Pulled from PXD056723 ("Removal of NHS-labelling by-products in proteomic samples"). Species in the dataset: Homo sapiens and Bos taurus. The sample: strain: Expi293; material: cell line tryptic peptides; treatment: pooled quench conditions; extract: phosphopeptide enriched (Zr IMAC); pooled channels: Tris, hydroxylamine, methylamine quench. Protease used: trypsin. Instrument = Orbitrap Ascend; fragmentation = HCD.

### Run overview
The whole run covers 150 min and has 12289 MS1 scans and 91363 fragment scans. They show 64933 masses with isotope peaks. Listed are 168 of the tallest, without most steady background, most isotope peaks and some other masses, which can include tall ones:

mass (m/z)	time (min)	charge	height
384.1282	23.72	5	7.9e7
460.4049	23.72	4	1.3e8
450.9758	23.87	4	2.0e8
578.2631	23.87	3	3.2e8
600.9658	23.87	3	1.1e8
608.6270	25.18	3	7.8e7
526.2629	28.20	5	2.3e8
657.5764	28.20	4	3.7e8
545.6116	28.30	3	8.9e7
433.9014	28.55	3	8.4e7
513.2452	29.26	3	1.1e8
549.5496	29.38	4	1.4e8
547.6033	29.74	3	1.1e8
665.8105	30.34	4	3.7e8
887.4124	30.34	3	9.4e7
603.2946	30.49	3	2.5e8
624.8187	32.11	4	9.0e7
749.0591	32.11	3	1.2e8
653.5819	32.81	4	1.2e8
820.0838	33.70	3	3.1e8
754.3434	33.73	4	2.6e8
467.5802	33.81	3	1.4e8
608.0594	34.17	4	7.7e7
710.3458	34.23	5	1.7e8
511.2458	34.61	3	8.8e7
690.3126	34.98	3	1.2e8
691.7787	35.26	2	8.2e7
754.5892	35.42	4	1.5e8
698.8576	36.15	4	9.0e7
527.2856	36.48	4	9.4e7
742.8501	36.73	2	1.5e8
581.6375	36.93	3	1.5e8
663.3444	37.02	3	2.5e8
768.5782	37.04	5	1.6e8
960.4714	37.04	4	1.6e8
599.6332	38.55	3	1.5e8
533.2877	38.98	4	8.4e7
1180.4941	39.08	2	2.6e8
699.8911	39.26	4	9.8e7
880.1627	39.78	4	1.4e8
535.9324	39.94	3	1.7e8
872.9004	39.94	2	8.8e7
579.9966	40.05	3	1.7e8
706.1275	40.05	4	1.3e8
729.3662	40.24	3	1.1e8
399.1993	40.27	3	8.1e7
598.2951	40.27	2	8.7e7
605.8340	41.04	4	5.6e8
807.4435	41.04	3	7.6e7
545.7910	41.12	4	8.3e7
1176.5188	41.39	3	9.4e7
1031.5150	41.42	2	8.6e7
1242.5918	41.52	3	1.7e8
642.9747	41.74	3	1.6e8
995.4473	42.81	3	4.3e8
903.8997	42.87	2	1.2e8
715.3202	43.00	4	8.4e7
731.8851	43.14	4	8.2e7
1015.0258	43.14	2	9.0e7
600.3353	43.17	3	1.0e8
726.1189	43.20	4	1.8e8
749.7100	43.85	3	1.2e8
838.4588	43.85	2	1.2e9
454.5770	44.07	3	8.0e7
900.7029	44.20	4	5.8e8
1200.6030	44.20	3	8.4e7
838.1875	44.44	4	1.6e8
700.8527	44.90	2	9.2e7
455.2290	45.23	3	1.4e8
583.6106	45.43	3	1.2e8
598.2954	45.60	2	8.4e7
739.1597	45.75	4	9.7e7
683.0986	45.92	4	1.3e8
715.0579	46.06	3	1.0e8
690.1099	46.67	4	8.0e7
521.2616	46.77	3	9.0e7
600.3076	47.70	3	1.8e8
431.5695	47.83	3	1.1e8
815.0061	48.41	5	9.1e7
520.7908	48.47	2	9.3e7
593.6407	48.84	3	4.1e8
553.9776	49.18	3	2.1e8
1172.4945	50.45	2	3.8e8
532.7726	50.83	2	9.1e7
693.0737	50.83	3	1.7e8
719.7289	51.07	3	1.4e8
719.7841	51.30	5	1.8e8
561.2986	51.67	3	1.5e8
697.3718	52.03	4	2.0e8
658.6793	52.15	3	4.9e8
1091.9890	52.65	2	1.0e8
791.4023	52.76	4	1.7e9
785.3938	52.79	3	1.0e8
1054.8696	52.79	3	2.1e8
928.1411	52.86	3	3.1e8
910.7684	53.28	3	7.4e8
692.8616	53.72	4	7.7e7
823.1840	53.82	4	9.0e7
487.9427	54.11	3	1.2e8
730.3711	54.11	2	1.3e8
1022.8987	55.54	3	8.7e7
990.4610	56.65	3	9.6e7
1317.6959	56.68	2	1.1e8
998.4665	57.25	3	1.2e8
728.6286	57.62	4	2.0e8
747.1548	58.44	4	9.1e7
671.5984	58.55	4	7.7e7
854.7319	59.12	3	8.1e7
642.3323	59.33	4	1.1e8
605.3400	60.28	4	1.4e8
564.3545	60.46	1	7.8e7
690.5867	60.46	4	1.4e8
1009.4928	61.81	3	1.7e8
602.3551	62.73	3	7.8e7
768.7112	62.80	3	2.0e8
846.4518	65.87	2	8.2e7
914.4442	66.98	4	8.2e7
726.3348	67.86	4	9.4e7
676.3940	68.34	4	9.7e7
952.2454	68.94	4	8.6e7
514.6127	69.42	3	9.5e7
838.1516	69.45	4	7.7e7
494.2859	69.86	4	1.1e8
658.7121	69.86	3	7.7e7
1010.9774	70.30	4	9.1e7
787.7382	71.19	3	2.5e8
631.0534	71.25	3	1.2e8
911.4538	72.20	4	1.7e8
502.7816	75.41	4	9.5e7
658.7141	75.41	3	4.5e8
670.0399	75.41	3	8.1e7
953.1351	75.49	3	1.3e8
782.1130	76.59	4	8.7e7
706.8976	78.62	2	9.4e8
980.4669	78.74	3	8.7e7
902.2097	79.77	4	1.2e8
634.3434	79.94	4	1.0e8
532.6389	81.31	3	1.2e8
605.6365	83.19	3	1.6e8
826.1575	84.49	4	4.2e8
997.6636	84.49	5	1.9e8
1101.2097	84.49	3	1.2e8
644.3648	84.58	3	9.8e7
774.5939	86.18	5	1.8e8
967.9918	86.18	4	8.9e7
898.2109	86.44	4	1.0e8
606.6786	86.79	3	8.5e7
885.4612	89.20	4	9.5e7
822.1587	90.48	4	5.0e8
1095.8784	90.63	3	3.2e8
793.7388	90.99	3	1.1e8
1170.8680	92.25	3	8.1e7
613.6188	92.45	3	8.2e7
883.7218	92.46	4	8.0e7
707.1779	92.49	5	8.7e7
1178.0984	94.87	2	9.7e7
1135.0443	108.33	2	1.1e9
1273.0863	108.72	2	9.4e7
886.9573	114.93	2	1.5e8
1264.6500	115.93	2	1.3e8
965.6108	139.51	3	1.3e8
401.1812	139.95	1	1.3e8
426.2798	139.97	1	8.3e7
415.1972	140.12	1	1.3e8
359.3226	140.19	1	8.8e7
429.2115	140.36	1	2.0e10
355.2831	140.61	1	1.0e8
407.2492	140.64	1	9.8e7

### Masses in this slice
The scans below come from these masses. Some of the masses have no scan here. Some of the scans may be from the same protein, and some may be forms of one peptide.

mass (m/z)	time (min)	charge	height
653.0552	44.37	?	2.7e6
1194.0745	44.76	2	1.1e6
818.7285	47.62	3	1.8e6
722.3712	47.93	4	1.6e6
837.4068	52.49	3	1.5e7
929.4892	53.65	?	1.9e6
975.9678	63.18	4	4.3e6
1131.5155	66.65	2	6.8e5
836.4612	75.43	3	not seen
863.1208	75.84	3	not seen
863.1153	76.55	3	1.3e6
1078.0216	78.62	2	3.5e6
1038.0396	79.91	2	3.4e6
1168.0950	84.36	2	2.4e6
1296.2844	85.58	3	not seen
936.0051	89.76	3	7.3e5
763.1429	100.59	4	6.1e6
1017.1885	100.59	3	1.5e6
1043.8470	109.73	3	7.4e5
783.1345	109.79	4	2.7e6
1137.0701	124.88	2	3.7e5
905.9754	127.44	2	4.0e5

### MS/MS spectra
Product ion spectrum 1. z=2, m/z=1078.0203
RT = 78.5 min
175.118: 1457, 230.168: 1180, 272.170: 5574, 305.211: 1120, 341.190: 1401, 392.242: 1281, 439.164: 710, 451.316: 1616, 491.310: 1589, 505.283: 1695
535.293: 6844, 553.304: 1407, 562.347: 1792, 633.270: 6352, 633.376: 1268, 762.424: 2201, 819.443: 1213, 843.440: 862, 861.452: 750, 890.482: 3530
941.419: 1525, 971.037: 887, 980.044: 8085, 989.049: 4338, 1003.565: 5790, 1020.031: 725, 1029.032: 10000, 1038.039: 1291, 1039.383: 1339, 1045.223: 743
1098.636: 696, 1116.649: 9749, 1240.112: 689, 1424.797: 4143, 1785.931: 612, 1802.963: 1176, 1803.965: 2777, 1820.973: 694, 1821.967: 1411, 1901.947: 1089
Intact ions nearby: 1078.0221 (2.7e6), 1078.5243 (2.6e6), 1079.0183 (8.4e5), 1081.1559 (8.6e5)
Proposed sequence: (tmtpro)-SVAAEGALLPQT(ph)PPS(ph)PR (0.99)
Source protein: Ras-specific guanine nucleotide-releasing factor RalGPS2 (RALGPS2, Q86X27)
Peaks accounted for: 175.118 y1, 272.170 y2, 439.164 y3, 633.270 y5, 1039.383 y8, 392.242 b1, 491.310 b2, 562.347 b3, 633.376 b4, 762.424 b5, 819.443 b6, 890.482 b7, 1003.565 b8, 1116.649 b9, 341.190 y3-H3PO4, 535.293 y5-H3PO4, 941.419 y8-H3PO4, 1098.636 b9-H2O, 1424.797 b12-H3PO4, 1029.032 precursor-H3PO4²⁺, 305.211 intact tag

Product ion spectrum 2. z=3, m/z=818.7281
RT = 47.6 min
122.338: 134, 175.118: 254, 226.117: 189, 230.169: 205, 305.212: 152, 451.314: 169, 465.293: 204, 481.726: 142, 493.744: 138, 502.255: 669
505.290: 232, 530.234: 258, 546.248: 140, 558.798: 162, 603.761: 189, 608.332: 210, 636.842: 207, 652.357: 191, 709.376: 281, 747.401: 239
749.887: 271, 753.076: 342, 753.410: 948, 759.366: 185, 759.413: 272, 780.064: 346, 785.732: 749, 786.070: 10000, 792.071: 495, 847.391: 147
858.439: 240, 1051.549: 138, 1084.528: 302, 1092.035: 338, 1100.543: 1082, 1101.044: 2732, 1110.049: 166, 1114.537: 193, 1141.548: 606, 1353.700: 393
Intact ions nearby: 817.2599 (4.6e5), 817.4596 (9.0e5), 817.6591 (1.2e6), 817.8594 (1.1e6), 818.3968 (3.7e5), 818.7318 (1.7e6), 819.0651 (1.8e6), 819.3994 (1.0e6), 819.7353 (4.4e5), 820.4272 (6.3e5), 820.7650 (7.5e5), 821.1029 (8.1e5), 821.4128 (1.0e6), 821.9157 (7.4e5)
Proposed sequence: (tmtpro)-S(ph)AASREDLVGPEVGASPQSGR (0.55); alternatively (tmtpro)-SAAS(ph)REDLVGPEVGASPQSGR (0.30)
Same sequence; the site is what is uncertain.
Source protein: Ras-specific guanine nucleotide-releasing factor RalGPS2 (RALGPS2, Q86X27)
Peaks accounted for, assuming the first: 175.118 y1, 759.366 y8, 858.439 y9, 1084.528 y11, 1141.548 y12, 1353.700 y14, 502.255 b7-H3PO4²⁺, 558.798 b8-H3PO4²⁺, 608.332 b9-H3PO4²⁺, 636.842 b10-H3PO4²⁺, 749.887 b12-H3PO4²⁺, 786.070 precursor-H3PO4³⁺, 226.117 internal PQ, 305.212 intact tag

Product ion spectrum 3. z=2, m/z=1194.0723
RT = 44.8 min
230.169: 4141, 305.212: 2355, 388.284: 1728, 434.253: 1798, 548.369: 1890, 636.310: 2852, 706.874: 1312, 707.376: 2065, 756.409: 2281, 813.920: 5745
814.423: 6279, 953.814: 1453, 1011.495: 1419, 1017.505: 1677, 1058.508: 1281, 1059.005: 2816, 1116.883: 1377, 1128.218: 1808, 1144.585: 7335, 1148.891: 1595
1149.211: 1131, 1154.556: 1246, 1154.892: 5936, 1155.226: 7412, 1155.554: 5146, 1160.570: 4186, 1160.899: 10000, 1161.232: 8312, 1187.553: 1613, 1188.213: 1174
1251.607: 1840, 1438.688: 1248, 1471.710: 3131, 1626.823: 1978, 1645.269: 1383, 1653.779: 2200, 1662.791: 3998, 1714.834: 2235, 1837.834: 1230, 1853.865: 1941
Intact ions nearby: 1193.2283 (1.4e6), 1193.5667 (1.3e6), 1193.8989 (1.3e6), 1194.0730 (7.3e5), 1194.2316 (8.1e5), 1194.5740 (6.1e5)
Proposed sequence: none found

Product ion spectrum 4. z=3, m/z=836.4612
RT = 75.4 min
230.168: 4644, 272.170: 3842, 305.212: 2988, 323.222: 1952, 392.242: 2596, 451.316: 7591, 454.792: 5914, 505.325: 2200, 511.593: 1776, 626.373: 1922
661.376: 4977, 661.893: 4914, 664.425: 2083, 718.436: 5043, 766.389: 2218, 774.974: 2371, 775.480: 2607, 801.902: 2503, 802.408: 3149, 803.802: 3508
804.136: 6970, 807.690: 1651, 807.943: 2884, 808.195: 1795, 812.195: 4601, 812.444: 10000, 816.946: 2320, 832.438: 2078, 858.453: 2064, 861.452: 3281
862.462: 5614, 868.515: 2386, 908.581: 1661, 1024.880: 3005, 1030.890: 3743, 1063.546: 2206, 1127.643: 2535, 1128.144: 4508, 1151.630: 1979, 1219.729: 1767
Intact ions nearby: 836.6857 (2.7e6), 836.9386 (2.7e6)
Proposed sequence: (tmtpro)-K(tmtpro)SVAAEGALLPQTPPS(ph)PR (0.85)
Source protein: Ras-specific guanine nucleotide-releasing factor RalGPS2 (RALGPS2, Q86X27)
Peaks accounted for: 272.170 y2, 626.373 b7²⁺, 661.893 b8²⁺, 718.436 b9²⁺, 774.974 b10²⁺, 861.452 y8-H3PO4, 803.802 precursor-H3PO4³⁺, 305.212 intact tag, 775.480 b10²⁺ M+1, 804.136 precursor-H3PO4³⁺ M+1

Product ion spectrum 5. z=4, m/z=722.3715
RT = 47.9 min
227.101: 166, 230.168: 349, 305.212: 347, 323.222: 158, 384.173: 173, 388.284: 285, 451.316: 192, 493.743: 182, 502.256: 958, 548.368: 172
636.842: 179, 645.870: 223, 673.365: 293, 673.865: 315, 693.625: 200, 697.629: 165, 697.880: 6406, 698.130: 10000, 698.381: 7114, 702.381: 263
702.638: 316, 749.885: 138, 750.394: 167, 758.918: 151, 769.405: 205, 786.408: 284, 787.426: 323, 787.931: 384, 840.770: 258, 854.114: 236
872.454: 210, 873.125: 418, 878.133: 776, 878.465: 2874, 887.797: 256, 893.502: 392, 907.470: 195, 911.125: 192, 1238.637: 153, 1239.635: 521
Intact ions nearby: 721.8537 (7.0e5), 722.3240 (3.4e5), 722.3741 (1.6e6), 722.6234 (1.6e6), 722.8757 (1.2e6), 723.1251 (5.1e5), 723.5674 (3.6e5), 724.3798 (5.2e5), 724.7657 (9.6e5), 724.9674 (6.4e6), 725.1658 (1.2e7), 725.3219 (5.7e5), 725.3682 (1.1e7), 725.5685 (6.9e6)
Proposed sequence: (tmtpro)-S(ph)AASREDLVGPEVGASPQSGRK(tmtpro) (0.50); alternatively (tmtpro)-SAAS(ph)REDLVGPEVGASPQSGRK(tmtpro) (0.40)
Same sequence; the site is what is uncertain.
Source protein: Ras-specific guanine nucleotide-releasing factor RalGPS2 (RALGPS2, Q86X27)
Peaks accounted for, assuming the first: 451.316 y1, 645.870 y10²⁺, 758.918 y12²⁺, 787.426 y13²⁺, 893.502 y15²⁺, 502.256 b7-H3PO4²⁺, 636.842 b10-H3PO4²⁺, 749.885 b12-H3PO4²⁺, 697.880 precursor-H3PO4⁴⁺, 305.212 intact tag, 698.130 precursor-H3PO4⁴⁺ M+1, 698.381 precursor-H3PO4⁴⁺ M+2, 787.931 y13²⁺ M+1

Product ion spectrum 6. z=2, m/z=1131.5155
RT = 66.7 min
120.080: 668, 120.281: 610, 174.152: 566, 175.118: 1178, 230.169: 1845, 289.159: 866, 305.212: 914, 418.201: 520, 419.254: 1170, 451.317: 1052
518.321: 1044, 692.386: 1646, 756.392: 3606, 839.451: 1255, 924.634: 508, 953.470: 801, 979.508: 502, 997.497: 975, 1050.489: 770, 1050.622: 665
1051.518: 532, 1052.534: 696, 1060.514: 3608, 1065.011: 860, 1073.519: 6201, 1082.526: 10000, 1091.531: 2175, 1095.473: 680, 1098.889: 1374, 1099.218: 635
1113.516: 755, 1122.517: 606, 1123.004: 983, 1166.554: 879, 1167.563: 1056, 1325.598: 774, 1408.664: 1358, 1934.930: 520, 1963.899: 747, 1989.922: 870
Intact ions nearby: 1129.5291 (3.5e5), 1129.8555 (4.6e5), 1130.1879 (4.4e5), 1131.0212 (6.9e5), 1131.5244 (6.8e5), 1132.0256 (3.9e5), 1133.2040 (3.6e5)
Proposed sequence: no reliable match

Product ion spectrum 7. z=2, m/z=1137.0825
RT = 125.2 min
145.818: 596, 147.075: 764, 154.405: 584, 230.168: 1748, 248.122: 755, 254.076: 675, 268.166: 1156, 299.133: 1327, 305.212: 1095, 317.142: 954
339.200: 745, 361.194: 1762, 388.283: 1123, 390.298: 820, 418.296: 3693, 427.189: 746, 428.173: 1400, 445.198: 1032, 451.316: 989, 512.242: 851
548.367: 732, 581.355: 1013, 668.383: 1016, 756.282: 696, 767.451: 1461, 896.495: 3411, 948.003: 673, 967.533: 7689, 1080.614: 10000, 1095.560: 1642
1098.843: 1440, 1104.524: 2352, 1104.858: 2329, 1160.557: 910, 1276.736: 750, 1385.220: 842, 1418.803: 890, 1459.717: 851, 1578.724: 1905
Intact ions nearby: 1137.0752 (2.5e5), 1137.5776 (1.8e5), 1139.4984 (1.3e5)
Proposed sequence: (tmtpro)-IYSVEALPVAAVNVQS(ph)TQ (0.95); alternatively (tmtpro)-IYSVEALPVAAVNVQST(ph)Q (0.05)
Same sequence; the site is what is uncertain.
Source protein: FAST kinase domain-containing protein 2, mitochondrial (FASTKD2, Q9NYY8)
Peaks accounted for, assuming the first: 147.075 y1, 248.122 y2, 756.282 y6, 418.296 b1, 581.355 b2, 668.383 b3, 767.451 b4, 896.495 b5, 967.533 b6, 1080.614 b7, 1276.736 b9, 1418.803 b11, 317.142 y3-H3PO4, 445.198 y4-H3PO4, 1095.560 y11-H3PO4, 390.298 a1, 339.200 internal PVAA, 305.212 intact tag

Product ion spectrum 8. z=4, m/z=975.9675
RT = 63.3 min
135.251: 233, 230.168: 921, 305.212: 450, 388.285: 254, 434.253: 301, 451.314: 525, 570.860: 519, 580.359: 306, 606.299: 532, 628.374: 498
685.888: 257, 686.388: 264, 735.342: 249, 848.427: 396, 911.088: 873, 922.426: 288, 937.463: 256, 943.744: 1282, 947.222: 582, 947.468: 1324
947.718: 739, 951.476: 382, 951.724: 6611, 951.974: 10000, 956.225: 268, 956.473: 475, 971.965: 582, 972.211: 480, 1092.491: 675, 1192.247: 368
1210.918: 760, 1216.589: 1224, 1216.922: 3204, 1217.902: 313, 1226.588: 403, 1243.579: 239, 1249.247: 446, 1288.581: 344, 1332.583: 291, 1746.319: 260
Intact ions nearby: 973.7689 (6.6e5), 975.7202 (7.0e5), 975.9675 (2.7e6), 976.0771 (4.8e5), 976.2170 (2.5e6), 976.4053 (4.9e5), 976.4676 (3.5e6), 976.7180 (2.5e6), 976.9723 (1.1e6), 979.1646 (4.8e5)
Proposed sequence: (tmtpro)-EGDELEDNGK(tmtpro)NFYES(ph)DDDQK(tmtpro)EK(tmtpro) (0.60); alternatively (tmtpro)-EGDELEDNGK(tmtpro)NFY(ph)ESDDDQK(tmtpro)EK(tmtpro) (0.30)
Same sequence; the site is what is uncertain.
Source protein: AP-3 complex subunit beta-1 (AP3B1, O00203)
Peaks accounted for, assuming the first: 451.314 y1, 580.359 y2, 570.860 y4²⁺, 628.374 y5²⁺, 685.888 y6²⁺, 434.253 b1, 606.299 b3, 735.342 b4, 848.427 b5, 1092.491 b7, 951.476 precursor-H3PO4⁴⁺, 305.212 intact tag, 686.388 y6²⁺ M+1

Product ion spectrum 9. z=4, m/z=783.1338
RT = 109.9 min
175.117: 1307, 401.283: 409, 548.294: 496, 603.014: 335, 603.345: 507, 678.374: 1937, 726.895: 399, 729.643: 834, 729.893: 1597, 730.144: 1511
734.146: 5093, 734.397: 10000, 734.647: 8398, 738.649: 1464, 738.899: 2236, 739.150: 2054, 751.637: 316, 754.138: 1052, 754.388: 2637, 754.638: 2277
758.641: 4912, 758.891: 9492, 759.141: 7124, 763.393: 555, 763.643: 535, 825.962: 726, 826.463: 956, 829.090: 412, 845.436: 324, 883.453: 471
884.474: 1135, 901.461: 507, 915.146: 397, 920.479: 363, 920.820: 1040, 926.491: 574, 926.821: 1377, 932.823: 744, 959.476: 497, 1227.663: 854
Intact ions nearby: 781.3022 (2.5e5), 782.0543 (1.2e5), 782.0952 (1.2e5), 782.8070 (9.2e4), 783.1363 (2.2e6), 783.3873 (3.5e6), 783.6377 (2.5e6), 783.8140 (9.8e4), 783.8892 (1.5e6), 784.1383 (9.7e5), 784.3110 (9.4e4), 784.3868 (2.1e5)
Proposed sequence: (tmtpro)-SS(ph)SLGNS(ph)PERGPLRPFVPEQELLR (0.40); alternatively (tmtpro)-SSS(ph)LGNS(ph)PERGPLRPFVPEQELLR (0.30); alternatively (tmtpro)-S(ph)SSLGNS(ph)PERGPLRPFVPEQELLR (0.20)
Same sequence; the site is what is uncertain.
Source protein: Alpha-tubulin N-acetyltransferase 1 (ATAT1, Q5SQI0)
Peaks accounted for, assuming the first: 175.117 y1, 401.283 y3, 884.474 y7, 1227.663 y10, 825.962 y14²⁺, 603.014 y15³⁺, 678.374 y17³⁺, 548.294 b3-H3PO4, 758.641 precursor-H3PO4⁴⁺, 603.345 y15³⁺ M+1, 758.891 precursor-H3PO4⁴⁺ M+1, 759.141 precursor-H3PO4⁴⁺ M+2, 826.463 y14²⁺ M+1

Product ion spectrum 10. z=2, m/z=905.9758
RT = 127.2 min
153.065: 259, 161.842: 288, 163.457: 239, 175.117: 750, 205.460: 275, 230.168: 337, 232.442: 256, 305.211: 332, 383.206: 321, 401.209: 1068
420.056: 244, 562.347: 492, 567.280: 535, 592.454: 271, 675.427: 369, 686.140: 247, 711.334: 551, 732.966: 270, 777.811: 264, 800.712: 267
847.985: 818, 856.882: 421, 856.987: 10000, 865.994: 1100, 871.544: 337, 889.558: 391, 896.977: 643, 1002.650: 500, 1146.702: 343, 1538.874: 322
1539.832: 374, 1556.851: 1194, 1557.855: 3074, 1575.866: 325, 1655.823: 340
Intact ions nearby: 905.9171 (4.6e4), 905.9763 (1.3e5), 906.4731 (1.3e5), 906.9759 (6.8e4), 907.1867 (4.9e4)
Proposed sequence: (tmtpro)-GSLLTILGSPS(ph)PER (0.98)
Source protein: Coiled-coil domain-containing protein 102A (CCDC102A, Q96A19)
Peaks accounted for: 175.117 y1, 401.209 y3, 562.347 b3, 675.427 b4, 889.558 b6, 1002.650 b7, 1146.702 b9, 383.206 y3-H2O, 567.280 y5-H3PO4, 711.334 y7-H3PO4, 871.544 b6-H2O, 1538.874 b13-H3PO4, 856.987 precursor-H3PO4²⁺, 896.977 precursor-H2O²⁺, 305.211 intact tag

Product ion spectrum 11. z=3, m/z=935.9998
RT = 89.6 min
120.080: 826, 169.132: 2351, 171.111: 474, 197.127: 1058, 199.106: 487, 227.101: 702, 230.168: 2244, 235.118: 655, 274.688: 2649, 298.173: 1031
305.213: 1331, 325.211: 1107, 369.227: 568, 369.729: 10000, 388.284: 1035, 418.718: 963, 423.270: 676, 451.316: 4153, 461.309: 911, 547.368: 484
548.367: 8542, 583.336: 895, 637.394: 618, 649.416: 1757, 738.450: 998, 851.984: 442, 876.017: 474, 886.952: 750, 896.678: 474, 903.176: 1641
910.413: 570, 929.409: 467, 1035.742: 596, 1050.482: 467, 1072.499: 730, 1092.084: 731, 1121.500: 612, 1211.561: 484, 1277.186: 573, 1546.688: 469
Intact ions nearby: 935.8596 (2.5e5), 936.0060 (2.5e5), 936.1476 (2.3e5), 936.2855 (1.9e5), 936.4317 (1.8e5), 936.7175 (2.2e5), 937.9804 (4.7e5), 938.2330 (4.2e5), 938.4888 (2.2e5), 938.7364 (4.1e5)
Proposed sequence: not identified

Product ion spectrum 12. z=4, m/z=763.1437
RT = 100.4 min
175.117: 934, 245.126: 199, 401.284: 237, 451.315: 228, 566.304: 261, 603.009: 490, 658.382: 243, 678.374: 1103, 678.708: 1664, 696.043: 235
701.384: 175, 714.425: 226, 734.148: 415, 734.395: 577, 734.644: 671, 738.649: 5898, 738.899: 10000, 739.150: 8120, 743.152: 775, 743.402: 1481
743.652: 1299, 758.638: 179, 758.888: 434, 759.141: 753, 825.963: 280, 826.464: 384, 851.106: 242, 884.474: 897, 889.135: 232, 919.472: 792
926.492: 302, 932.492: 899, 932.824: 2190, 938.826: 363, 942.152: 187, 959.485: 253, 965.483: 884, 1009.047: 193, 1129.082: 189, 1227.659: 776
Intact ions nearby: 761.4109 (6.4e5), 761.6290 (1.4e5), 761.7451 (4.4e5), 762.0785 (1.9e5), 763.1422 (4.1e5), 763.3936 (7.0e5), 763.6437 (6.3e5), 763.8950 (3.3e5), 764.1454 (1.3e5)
Proposed sequence: (tmtpro)-SSSLGNS(ph)PERGPLRPFVPEQELLR (0.85)
Source protein: Alpha-tubulin N-acetyltransferase 1 (ATAT1, Q5SQI0)
Peaks accounted for: 175.117 y1, 401.284 y3, 658.382 y5, 884.474 y7, 1227.659 y10, 825.963 y14²⁺, 603.009 y15³⁺, 678.374 y17³⁺, 566.304 b3, 919.472 b7-H3PO4, 738.649 precursor-H3PO4⁴⁺, 758.638 precursor-H2O⁴⁺, 758.888 precursor-NH3⁴⁺, 678.708 y17³⁺ M+1, 738.899 precursor-H3PO4⁴⁺ M+1, 739.150 precursor-H3PO4⁴⁺ M+2, 759.141 precursor-NH3⁴⁺ M+1, 826.464 y14²⁺ M+1

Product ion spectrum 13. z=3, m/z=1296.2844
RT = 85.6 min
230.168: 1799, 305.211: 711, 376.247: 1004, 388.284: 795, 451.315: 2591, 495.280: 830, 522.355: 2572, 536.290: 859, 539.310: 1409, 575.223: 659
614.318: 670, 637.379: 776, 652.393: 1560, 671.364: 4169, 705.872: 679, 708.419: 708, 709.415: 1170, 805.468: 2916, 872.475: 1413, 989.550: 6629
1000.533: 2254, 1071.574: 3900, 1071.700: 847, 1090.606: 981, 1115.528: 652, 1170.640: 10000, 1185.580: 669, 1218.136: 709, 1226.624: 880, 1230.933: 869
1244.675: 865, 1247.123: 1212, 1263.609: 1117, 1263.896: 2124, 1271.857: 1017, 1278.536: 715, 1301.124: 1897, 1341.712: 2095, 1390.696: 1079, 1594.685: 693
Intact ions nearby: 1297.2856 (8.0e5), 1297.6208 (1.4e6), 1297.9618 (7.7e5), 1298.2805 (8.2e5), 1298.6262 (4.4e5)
Proposed sequence: (tmtpro)-AYLGYQAVPSGSSGSLSTSSSSS(ph)PPGTPSPADAK(tmtpro) (0.35); alternatively (tmtpro)-AYLGYQAVPS(ph)GSSGSLSTSSSSSPPGTPSPADAK(tmtpro) (0.05); alternatively (tmtpro)-AYLGYQAVPSGS(ph)SGSLSTSSSSSPPGTPSPADAK(tmtpro) (0.05); alternatively (tmtpro)-AYLGYQAVPSGSS(ph)GSLSTSSSSSPPGTPSPADAK(tmtpro) (0.05)
Same sequence; the site is what is uncertain.
Source protein: CCAAT/enhancer-binding protein beta (CEBPB, P17676), if the peptide is right
Peaks accounted for, assuming the first: 451.315 y1, 522.355 y2, 637.379 y3, 708.419 y4, 805.468 y5, 989.550 y7, 495.280 y7²⁺, 1090.606 y8, 1244.675 y10, 1341.712 y11, 671.364 y11²⁺, 376.247 b1, 539.310 b2, 652.393 b3, 709.415 b4, 872.475 b5, 1000.533 b6, 1071.574 b7, 1170.640 b8, 614.318 y10-NH3²⁺, 705.872 y12-H3PO4²⁺, 305.211 intact tag

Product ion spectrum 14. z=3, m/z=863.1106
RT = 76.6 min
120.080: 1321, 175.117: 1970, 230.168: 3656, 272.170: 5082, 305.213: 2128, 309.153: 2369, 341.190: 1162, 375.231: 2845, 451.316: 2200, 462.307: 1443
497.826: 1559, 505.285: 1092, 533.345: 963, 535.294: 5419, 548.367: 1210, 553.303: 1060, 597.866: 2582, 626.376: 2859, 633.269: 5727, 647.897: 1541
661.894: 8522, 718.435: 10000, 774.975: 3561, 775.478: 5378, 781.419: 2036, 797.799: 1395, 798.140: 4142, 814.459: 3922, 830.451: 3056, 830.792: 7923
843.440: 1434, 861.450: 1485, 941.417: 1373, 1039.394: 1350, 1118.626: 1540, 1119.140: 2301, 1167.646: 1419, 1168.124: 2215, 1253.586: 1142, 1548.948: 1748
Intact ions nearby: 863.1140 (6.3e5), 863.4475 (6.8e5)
Against scan 4, this peptide measures about 79.95 Da heavier. Recurring here: scan 4's b7²⁺, b8²⁺, b9²⁺, b10²⁺ and y2.
Proposed sequence: (tmtpro)-K(tmtpro)SVAAEGALLPQT(ph)PPS(ph)PR (0.99)
Source protein: Ras-specific guanine nucleotide-releasing factor RalGPS2 (RALGPS2, Q86X27)
Peaks accounted for: 175.117 y1, 272.170 y2, 633.269 y5, 1039.394 y8, 462.307 b3²⁺, 497.826 b4²⁺, 533.345 b5²⁺, 597.866 b6²⁺, 626.376 b7²⁺, 661.894 b8²⁺, 718.435 b9²⁺, 1548.948 b10, 774.975 b10²⁺, 341.190 y3-H3PO4, 535.294 y5-H3PO4, 941.417 y8-H3PO4, 830.451 precursor-H3PO4³⁺, 305.213 intact tag, 775.478 b10²⁺ M+1, 830.792 precursor-H3PO4³⁺ M+1

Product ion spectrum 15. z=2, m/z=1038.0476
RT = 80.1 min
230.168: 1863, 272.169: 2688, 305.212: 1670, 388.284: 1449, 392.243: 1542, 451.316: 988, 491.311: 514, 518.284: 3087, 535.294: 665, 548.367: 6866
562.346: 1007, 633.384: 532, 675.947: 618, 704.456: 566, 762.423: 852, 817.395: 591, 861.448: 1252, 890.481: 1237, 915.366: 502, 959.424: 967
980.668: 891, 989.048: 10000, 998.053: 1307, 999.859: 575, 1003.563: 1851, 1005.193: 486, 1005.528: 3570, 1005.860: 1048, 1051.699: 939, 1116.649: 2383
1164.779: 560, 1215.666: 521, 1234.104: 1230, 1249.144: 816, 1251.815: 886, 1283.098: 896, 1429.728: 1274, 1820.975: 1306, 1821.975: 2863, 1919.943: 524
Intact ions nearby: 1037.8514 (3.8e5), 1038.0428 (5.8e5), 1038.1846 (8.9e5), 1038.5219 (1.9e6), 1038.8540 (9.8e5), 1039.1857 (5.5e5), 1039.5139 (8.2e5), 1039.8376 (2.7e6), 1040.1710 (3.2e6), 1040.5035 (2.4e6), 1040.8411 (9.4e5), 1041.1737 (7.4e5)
Against scan 1, the neutral mass is about 79.95 Da lighter. Recurring here: scan 1's b2, b3, b4, b5, b7, b8, b9 and y2. Shifted by that mass: that scan's y8 to 959.424.
Proposed sequence: (tmtpro)-SVAAEGALLPQTPPS(ph)PR (0.95)
Source protein: Ras-specific guanine nucleotide-releasing factor RalGPS2 (RALGPS2, Q86X27)
Peaks accounted for: 272.169 y2, 959.424 y8, 392.243 b1, 491.311 b2, 562.346 b3, 633.384 b4, 762.423 b5, 890.481 b7, 1003.563 b8, 1116.649 b9, 535.294 y5-H3PO4, 861.448 y8-H3PO4, 1215.666 y12-H3PO4, 989.048 precursor-H3PO4²⁺, 305.212 intact tag

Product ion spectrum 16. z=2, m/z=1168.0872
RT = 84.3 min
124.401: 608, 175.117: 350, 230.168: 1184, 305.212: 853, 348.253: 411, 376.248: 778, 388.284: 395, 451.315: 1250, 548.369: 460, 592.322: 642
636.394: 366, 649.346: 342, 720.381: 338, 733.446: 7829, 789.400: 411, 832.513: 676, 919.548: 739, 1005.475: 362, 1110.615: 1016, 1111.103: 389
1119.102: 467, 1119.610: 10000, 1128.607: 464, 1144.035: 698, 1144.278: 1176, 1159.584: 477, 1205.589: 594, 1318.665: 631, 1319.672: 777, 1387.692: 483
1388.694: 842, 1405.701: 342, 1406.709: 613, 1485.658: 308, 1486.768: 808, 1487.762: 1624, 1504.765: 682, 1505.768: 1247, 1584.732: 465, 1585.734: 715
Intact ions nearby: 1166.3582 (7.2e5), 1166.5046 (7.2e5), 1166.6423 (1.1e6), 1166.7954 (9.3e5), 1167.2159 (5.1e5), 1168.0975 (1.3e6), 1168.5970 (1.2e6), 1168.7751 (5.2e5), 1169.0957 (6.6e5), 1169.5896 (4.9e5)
Proposed sequence: (tmtpro)-ASEGAS(ph)SESLLSVPGQK(tmtpro) (0.65); alternatively (tmtpro)-ASEGASS(ph)ESLLSVPGQK(tmtpro) (0.15); alternatively (tmtpro)-ASEGASSES(ph)LLSVPGQK(tmtpro) (0.15)
Same sequence; the site is what is uncertain.
Source protein: DmX-like protein 2 (DMXL2, Q8TDJ6)
Peaks accounted for, assuming the first: 451.315 y1, 636.394 y3, 733.446 y4, 832.513 y5, 919.548 y6, 376.248 b1, 592.322 b3, 649.346 b4, 720.381 b5, 789.400 b6-H3PO4, 1005.475 b8-H3PO4, 1205.589 b10-H3PO4, 1318.665 b11-H3PO4, 1405.701 b12-H3PO4, 1485.658 b12-H2O, 1504.765 b13-H3PO4, 1584.732 b13-H2O, 348.253 a1, 1119.102 precursor-H3PO4²⁺, 1159.584 precursor-NH3²⁺, 305.212 intact tag, 1319.672 b11-H3PO4 M+1, 1585.734 b13-H2O M+1

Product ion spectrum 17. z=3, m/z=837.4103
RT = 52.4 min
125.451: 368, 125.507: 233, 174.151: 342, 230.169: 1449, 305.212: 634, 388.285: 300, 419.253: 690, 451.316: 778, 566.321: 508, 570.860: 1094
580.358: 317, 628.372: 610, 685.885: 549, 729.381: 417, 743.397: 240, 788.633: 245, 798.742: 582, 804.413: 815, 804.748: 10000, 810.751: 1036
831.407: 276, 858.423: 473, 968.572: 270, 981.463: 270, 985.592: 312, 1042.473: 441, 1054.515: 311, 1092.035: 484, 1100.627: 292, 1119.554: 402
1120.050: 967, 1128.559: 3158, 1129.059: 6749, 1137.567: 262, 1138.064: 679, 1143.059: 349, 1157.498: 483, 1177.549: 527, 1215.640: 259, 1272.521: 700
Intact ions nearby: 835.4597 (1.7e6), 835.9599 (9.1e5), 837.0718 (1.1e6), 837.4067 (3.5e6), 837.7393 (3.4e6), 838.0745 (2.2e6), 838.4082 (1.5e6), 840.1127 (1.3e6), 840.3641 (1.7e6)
Proposed sequence: (tmtpro)-NFYES(ph)DDDQK(tmtpro)EK(tmtpro) (0.99)
Source protein: AP-3 complex subunit beta-1 (AP3B1, O00203)
Peaks accounted for: 451.316 y1, 580.358 y2, 570.860 y4²⁺, 628.372 y5²⁺, 685.885 y6²⁺, 743.397 y7²⁺, 419.253 b1, 566.321 b2, 729.381 b3, 858.423 b4, 1042.473 b6-H3PO4, 1157.498 b7-H3PO4, 1272.521 b8-H3PO4, 981.463 b11-H3PO4²⁺, 804.748 precursor-H3PO4³⁺, 831.407 precursor-H2O³⁺, 305.212 intact tag

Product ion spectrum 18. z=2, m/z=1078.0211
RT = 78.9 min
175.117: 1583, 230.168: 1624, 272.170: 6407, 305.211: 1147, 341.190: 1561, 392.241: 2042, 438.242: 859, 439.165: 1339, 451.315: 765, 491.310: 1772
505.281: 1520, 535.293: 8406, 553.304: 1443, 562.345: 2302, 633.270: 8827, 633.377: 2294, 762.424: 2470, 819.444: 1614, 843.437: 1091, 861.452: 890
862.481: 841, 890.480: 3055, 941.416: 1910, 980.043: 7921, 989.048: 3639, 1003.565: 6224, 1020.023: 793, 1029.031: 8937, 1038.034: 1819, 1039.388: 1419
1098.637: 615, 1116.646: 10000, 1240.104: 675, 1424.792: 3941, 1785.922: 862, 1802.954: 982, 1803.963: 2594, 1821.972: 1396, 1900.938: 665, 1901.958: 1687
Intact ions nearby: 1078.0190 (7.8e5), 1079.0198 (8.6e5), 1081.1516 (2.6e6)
Same precursor as scan 1 and at about the same time. Recurring here: that scan's b7, b8, b9, y1, y2, y3, y5 and y8.
Proposed sequence: (tmtpro)-SVAAEGALLPQT(ph)PPS(ph)PR (0.99)
Source protein: Ras-specific guanine nucleotide-releasing factor RalGPS2 (RALGPS2, Q86X27)
Peaks accounted for: 175.117 y1, 272.170 y2, 439.165 y3, 633.270 y5, 1039.388 y8, 392.241 b1, 491.310 b2, 562.345 b3, 633.377 b4, 762.424 b5, 819.444 b6, 890.480 b7, 1003.565 b8, 1116.646 b9, 341.190 y3-H3PO4, 438.242 y4-H3PO4, 535.293 y5-H3PO4, 941.416 y8-H3PO4, 1098.637 b9-H2O, 1424.792 b12-H3PO4, 862.481 a7, 1029.031 precursor-H3PO4²⁺, 305.211 intact tag

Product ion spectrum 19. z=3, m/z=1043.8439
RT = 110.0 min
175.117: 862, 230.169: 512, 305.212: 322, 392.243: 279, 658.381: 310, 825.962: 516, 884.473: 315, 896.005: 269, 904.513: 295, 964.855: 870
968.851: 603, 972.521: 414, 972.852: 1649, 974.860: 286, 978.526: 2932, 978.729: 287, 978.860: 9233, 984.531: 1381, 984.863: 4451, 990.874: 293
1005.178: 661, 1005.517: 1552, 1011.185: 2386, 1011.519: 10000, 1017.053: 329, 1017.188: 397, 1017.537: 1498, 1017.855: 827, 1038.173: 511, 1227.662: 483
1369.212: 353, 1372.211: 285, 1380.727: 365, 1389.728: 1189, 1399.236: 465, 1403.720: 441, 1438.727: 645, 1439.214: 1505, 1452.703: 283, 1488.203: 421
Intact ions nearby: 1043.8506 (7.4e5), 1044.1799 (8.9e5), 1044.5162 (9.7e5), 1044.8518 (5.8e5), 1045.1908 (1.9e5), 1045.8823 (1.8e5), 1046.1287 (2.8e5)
Proposed sequence: (tmtpro)-SS(ph)SLGNS(ph)PERGPLRPFVPEQELLR (0.45); alternatively (tmtpro)-SSS(ph)LGNS(ph)PERGPLRPFVPEQELLR (0.30); alternatively (tmtpro)-SS(ph)S(ph)LGNSPERGPLRPFVPEQELLR (0.05)
Same sequence; the site is what is uncertain.
Source protein: Alpha-tubulin N-acetyltransferase 1 (ATAT1, Q5SQI0)
Peaks accounted for, assuming the first: 175.117 y1, 658.381 y5, 884.473 y7, 1227.662 y10, 825.962 y14²⁺, 1017.053 y17²⁺, 392.243 b1, 1011.185 precursor-H3PO4³⁺, 1038.173 precursor-NH3³⁺, 305.212 intact tag

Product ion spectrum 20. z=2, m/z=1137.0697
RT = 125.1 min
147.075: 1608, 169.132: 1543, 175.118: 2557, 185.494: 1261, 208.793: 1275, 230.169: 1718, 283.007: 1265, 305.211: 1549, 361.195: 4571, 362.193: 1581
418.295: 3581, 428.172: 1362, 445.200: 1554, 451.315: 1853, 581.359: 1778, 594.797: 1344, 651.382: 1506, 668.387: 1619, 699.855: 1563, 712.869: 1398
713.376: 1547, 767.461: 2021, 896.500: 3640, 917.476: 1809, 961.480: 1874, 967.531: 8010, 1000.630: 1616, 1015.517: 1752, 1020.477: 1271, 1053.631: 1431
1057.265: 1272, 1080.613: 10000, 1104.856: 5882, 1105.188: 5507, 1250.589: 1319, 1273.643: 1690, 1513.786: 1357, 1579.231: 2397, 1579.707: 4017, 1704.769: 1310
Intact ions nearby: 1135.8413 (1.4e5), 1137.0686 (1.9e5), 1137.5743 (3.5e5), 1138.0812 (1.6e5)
Same precursor as scan 7 and at about the same time. The peaks in common include scan 7's b1, b2, b3, b4, b5, b6, b7 and y1.
Proposed sequence: (tmtpro)-IYSVEALPVAAVNVQS(ph)TQ (0.75); alternatively (tmtpro)-IYSVEALPVAAVNVQST(ph)Q (0.15)
Same sequence; the site is what is uncertain.
Source protein: FAST kinase domain-containing protein 2, mitochondrial (FASTKD2, Q9NYY8)
Peaks accounted for, assuming the first: 147.075 y1, 418.295 b1, 581.359 b2, 668.387 b3, 767.461 b4, 896.500 b5, 967.531 b6, 1080.613 b7, 445.200 y4-H3PO4, 305.211 intact tag

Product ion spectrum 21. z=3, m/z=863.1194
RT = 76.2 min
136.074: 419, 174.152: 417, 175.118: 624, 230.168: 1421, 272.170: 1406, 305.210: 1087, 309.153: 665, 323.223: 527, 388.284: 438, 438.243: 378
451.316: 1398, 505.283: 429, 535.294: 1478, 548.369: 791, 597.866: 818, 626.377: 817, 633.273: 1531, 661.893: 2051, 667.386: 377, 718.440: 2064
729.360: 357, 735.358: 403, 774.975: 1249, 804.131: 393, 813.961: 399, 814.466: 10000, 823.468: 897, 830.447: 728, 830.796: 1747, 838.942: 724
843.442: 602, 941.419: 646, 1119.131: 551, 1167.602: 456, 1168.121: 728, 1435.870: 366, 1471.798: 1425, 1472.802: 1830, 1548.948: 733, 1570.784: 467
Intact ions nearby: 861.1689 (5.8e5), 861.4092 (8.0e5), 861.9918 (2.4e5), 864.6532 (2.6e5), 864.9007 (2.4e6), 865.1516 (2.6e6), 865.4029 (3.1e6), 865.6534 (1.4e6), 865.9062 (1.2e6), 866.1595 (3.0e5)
The same precursor as scan 14 and at about the same time. Shared peaks include that scan's b7²⁺, b8²⁺, b9²⁺, b10, b10²⁺, y1, y2 and y5.
Proposed sequence: (tmtpro)-K(tmtpro)SVAAEGALLPQT(ph)PPS(ph)PR (0.99)
Source protein: Ras-specific guanine nucleotide-releasing factor RalGPS2 (RALGPS2, Q86X27)
Peaks accounted for: 175.118 y1, 272.170 y2, 633.273 y5, 597.866 b6²⁺, 626.377 b7²⁺, 661.893 b8²⁺, 1435.870 b9, 718.440 b9²⁺, 1548.948 b10, 774.975 b10²⁺, 438.243 y4-H3PO4, 535.294 y5-H3PO4, 941.419 y8-H3PO4, 305.210 intact tag

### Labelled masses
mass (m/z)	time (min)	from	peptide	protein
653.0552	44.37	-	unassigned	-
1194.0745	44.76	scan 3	unassigned	-
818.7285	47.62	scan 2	(tmtpro)-S(ph)AASREDLVGPEVGASPQSGR (site uncertain)	RALGPS2
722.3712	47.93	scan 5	(tmtpro)-S(ph)AASREDLVGPEVGASPQSGRK(tmtpro) (site uncertain)	RALGPS2
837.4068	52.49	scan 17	(tmtpro)-NFYES(ph)DDDQK(tmtpro)EK(tmtpro)	AP3B1
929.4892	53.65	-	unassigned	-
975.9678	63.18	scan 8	(tmtpro)-EGDELEDNGK(tmtpro)NFYES(ph)DDDQK(tmtpro)EK(tmtpro) (site uncertain)	AP3B1
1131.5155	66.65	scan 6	unassigned	-
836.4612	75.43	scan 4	(tmtpro)-K(tmtpro)SVAAEGALLPQTPPS(ph)PR	RALGPS2
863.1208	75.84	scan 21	(tmtpro)-K(tmtpro)SVAAEGALLPQT(ph)PPS(ph)PR	RALGPS2
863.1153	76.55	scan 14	(tmtpro)-K(tmtpro)SVAAEGALLPQT(ph)PPS(ph)PR	RALGPS2
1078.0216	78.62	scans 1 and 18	(tmtpro)-SVAAEGALLPQT(ph)PPS(ph)PR	RALGPS2
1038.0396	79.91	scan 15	(tmtpro)-SVAAEGALLPQTPPS(ph)PR	RALGPS2
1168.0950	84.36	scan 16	(tmtpro)-ASEGAS(ph)SESLLSVPGQK(tmtpro) (site uncertain)	DMXL2
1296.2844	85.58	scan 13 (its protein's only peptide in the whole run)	(tmtpro)-AYLGYQAVPSGSSGSLSTSSSSS(ph)PPGTPSPADAK(tmtpro) (only a guess)	CEBPB, if the peptide is right (rests on one peptide)
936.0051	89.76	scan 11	unassigned	-
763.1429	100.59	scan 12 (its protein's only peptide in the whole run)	(tmtpro)-SSSLGNS(ph)PERGPLRPFVPEQELLR	ATAT1 (rests on one peptide)
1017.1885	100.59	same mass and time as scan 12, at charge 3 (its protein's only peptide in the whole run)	(tmtpro)-SSSLGNS(ph)PERGPLRPFVPEQELLR	ATAT1 (rests on one peptide)
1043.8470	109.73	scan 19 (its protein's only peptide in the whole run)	(tmtpro)-SS(ph)SLGNS(ph)PERGPLRPFVPEQELLR (site uncertain)	ATAT1 (rests on one peptide)
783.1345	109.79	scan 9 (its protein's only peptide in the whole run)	(tmtpro)-SS(ph)SLGNS(ph)PERGPLRPFVPEQELLR (site uncertain)	ATAT1 (rests on one peptide)
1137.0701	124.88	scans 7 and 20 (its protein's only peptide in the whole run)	(tmtpro)-IYSVEALPVAAVNVQS(ph)TQ (site uncertain)	FASTKD2 (rests on one peptide)
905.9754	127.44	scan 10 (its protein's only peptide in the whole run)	(tmtpro)-GSLLTILGSPS(ph)PER	CCDC102A (rests on one peptide)

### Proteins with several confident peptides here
- Scans 1, 2, 4, 5, 14, 15, 18 and 21: 4 peptides of Ras-specific guanine nucleotide-releasing factor RalGPS2 (RALGPS2, Q86X27). These scans cover residues 293-331 of its 583 residues.
- Scans 8 and 17: 2 peptides of AP-3 complex subunit beta-1 (AP3B1, O00203). These scans cover residues 262-283 of its 1094 residues.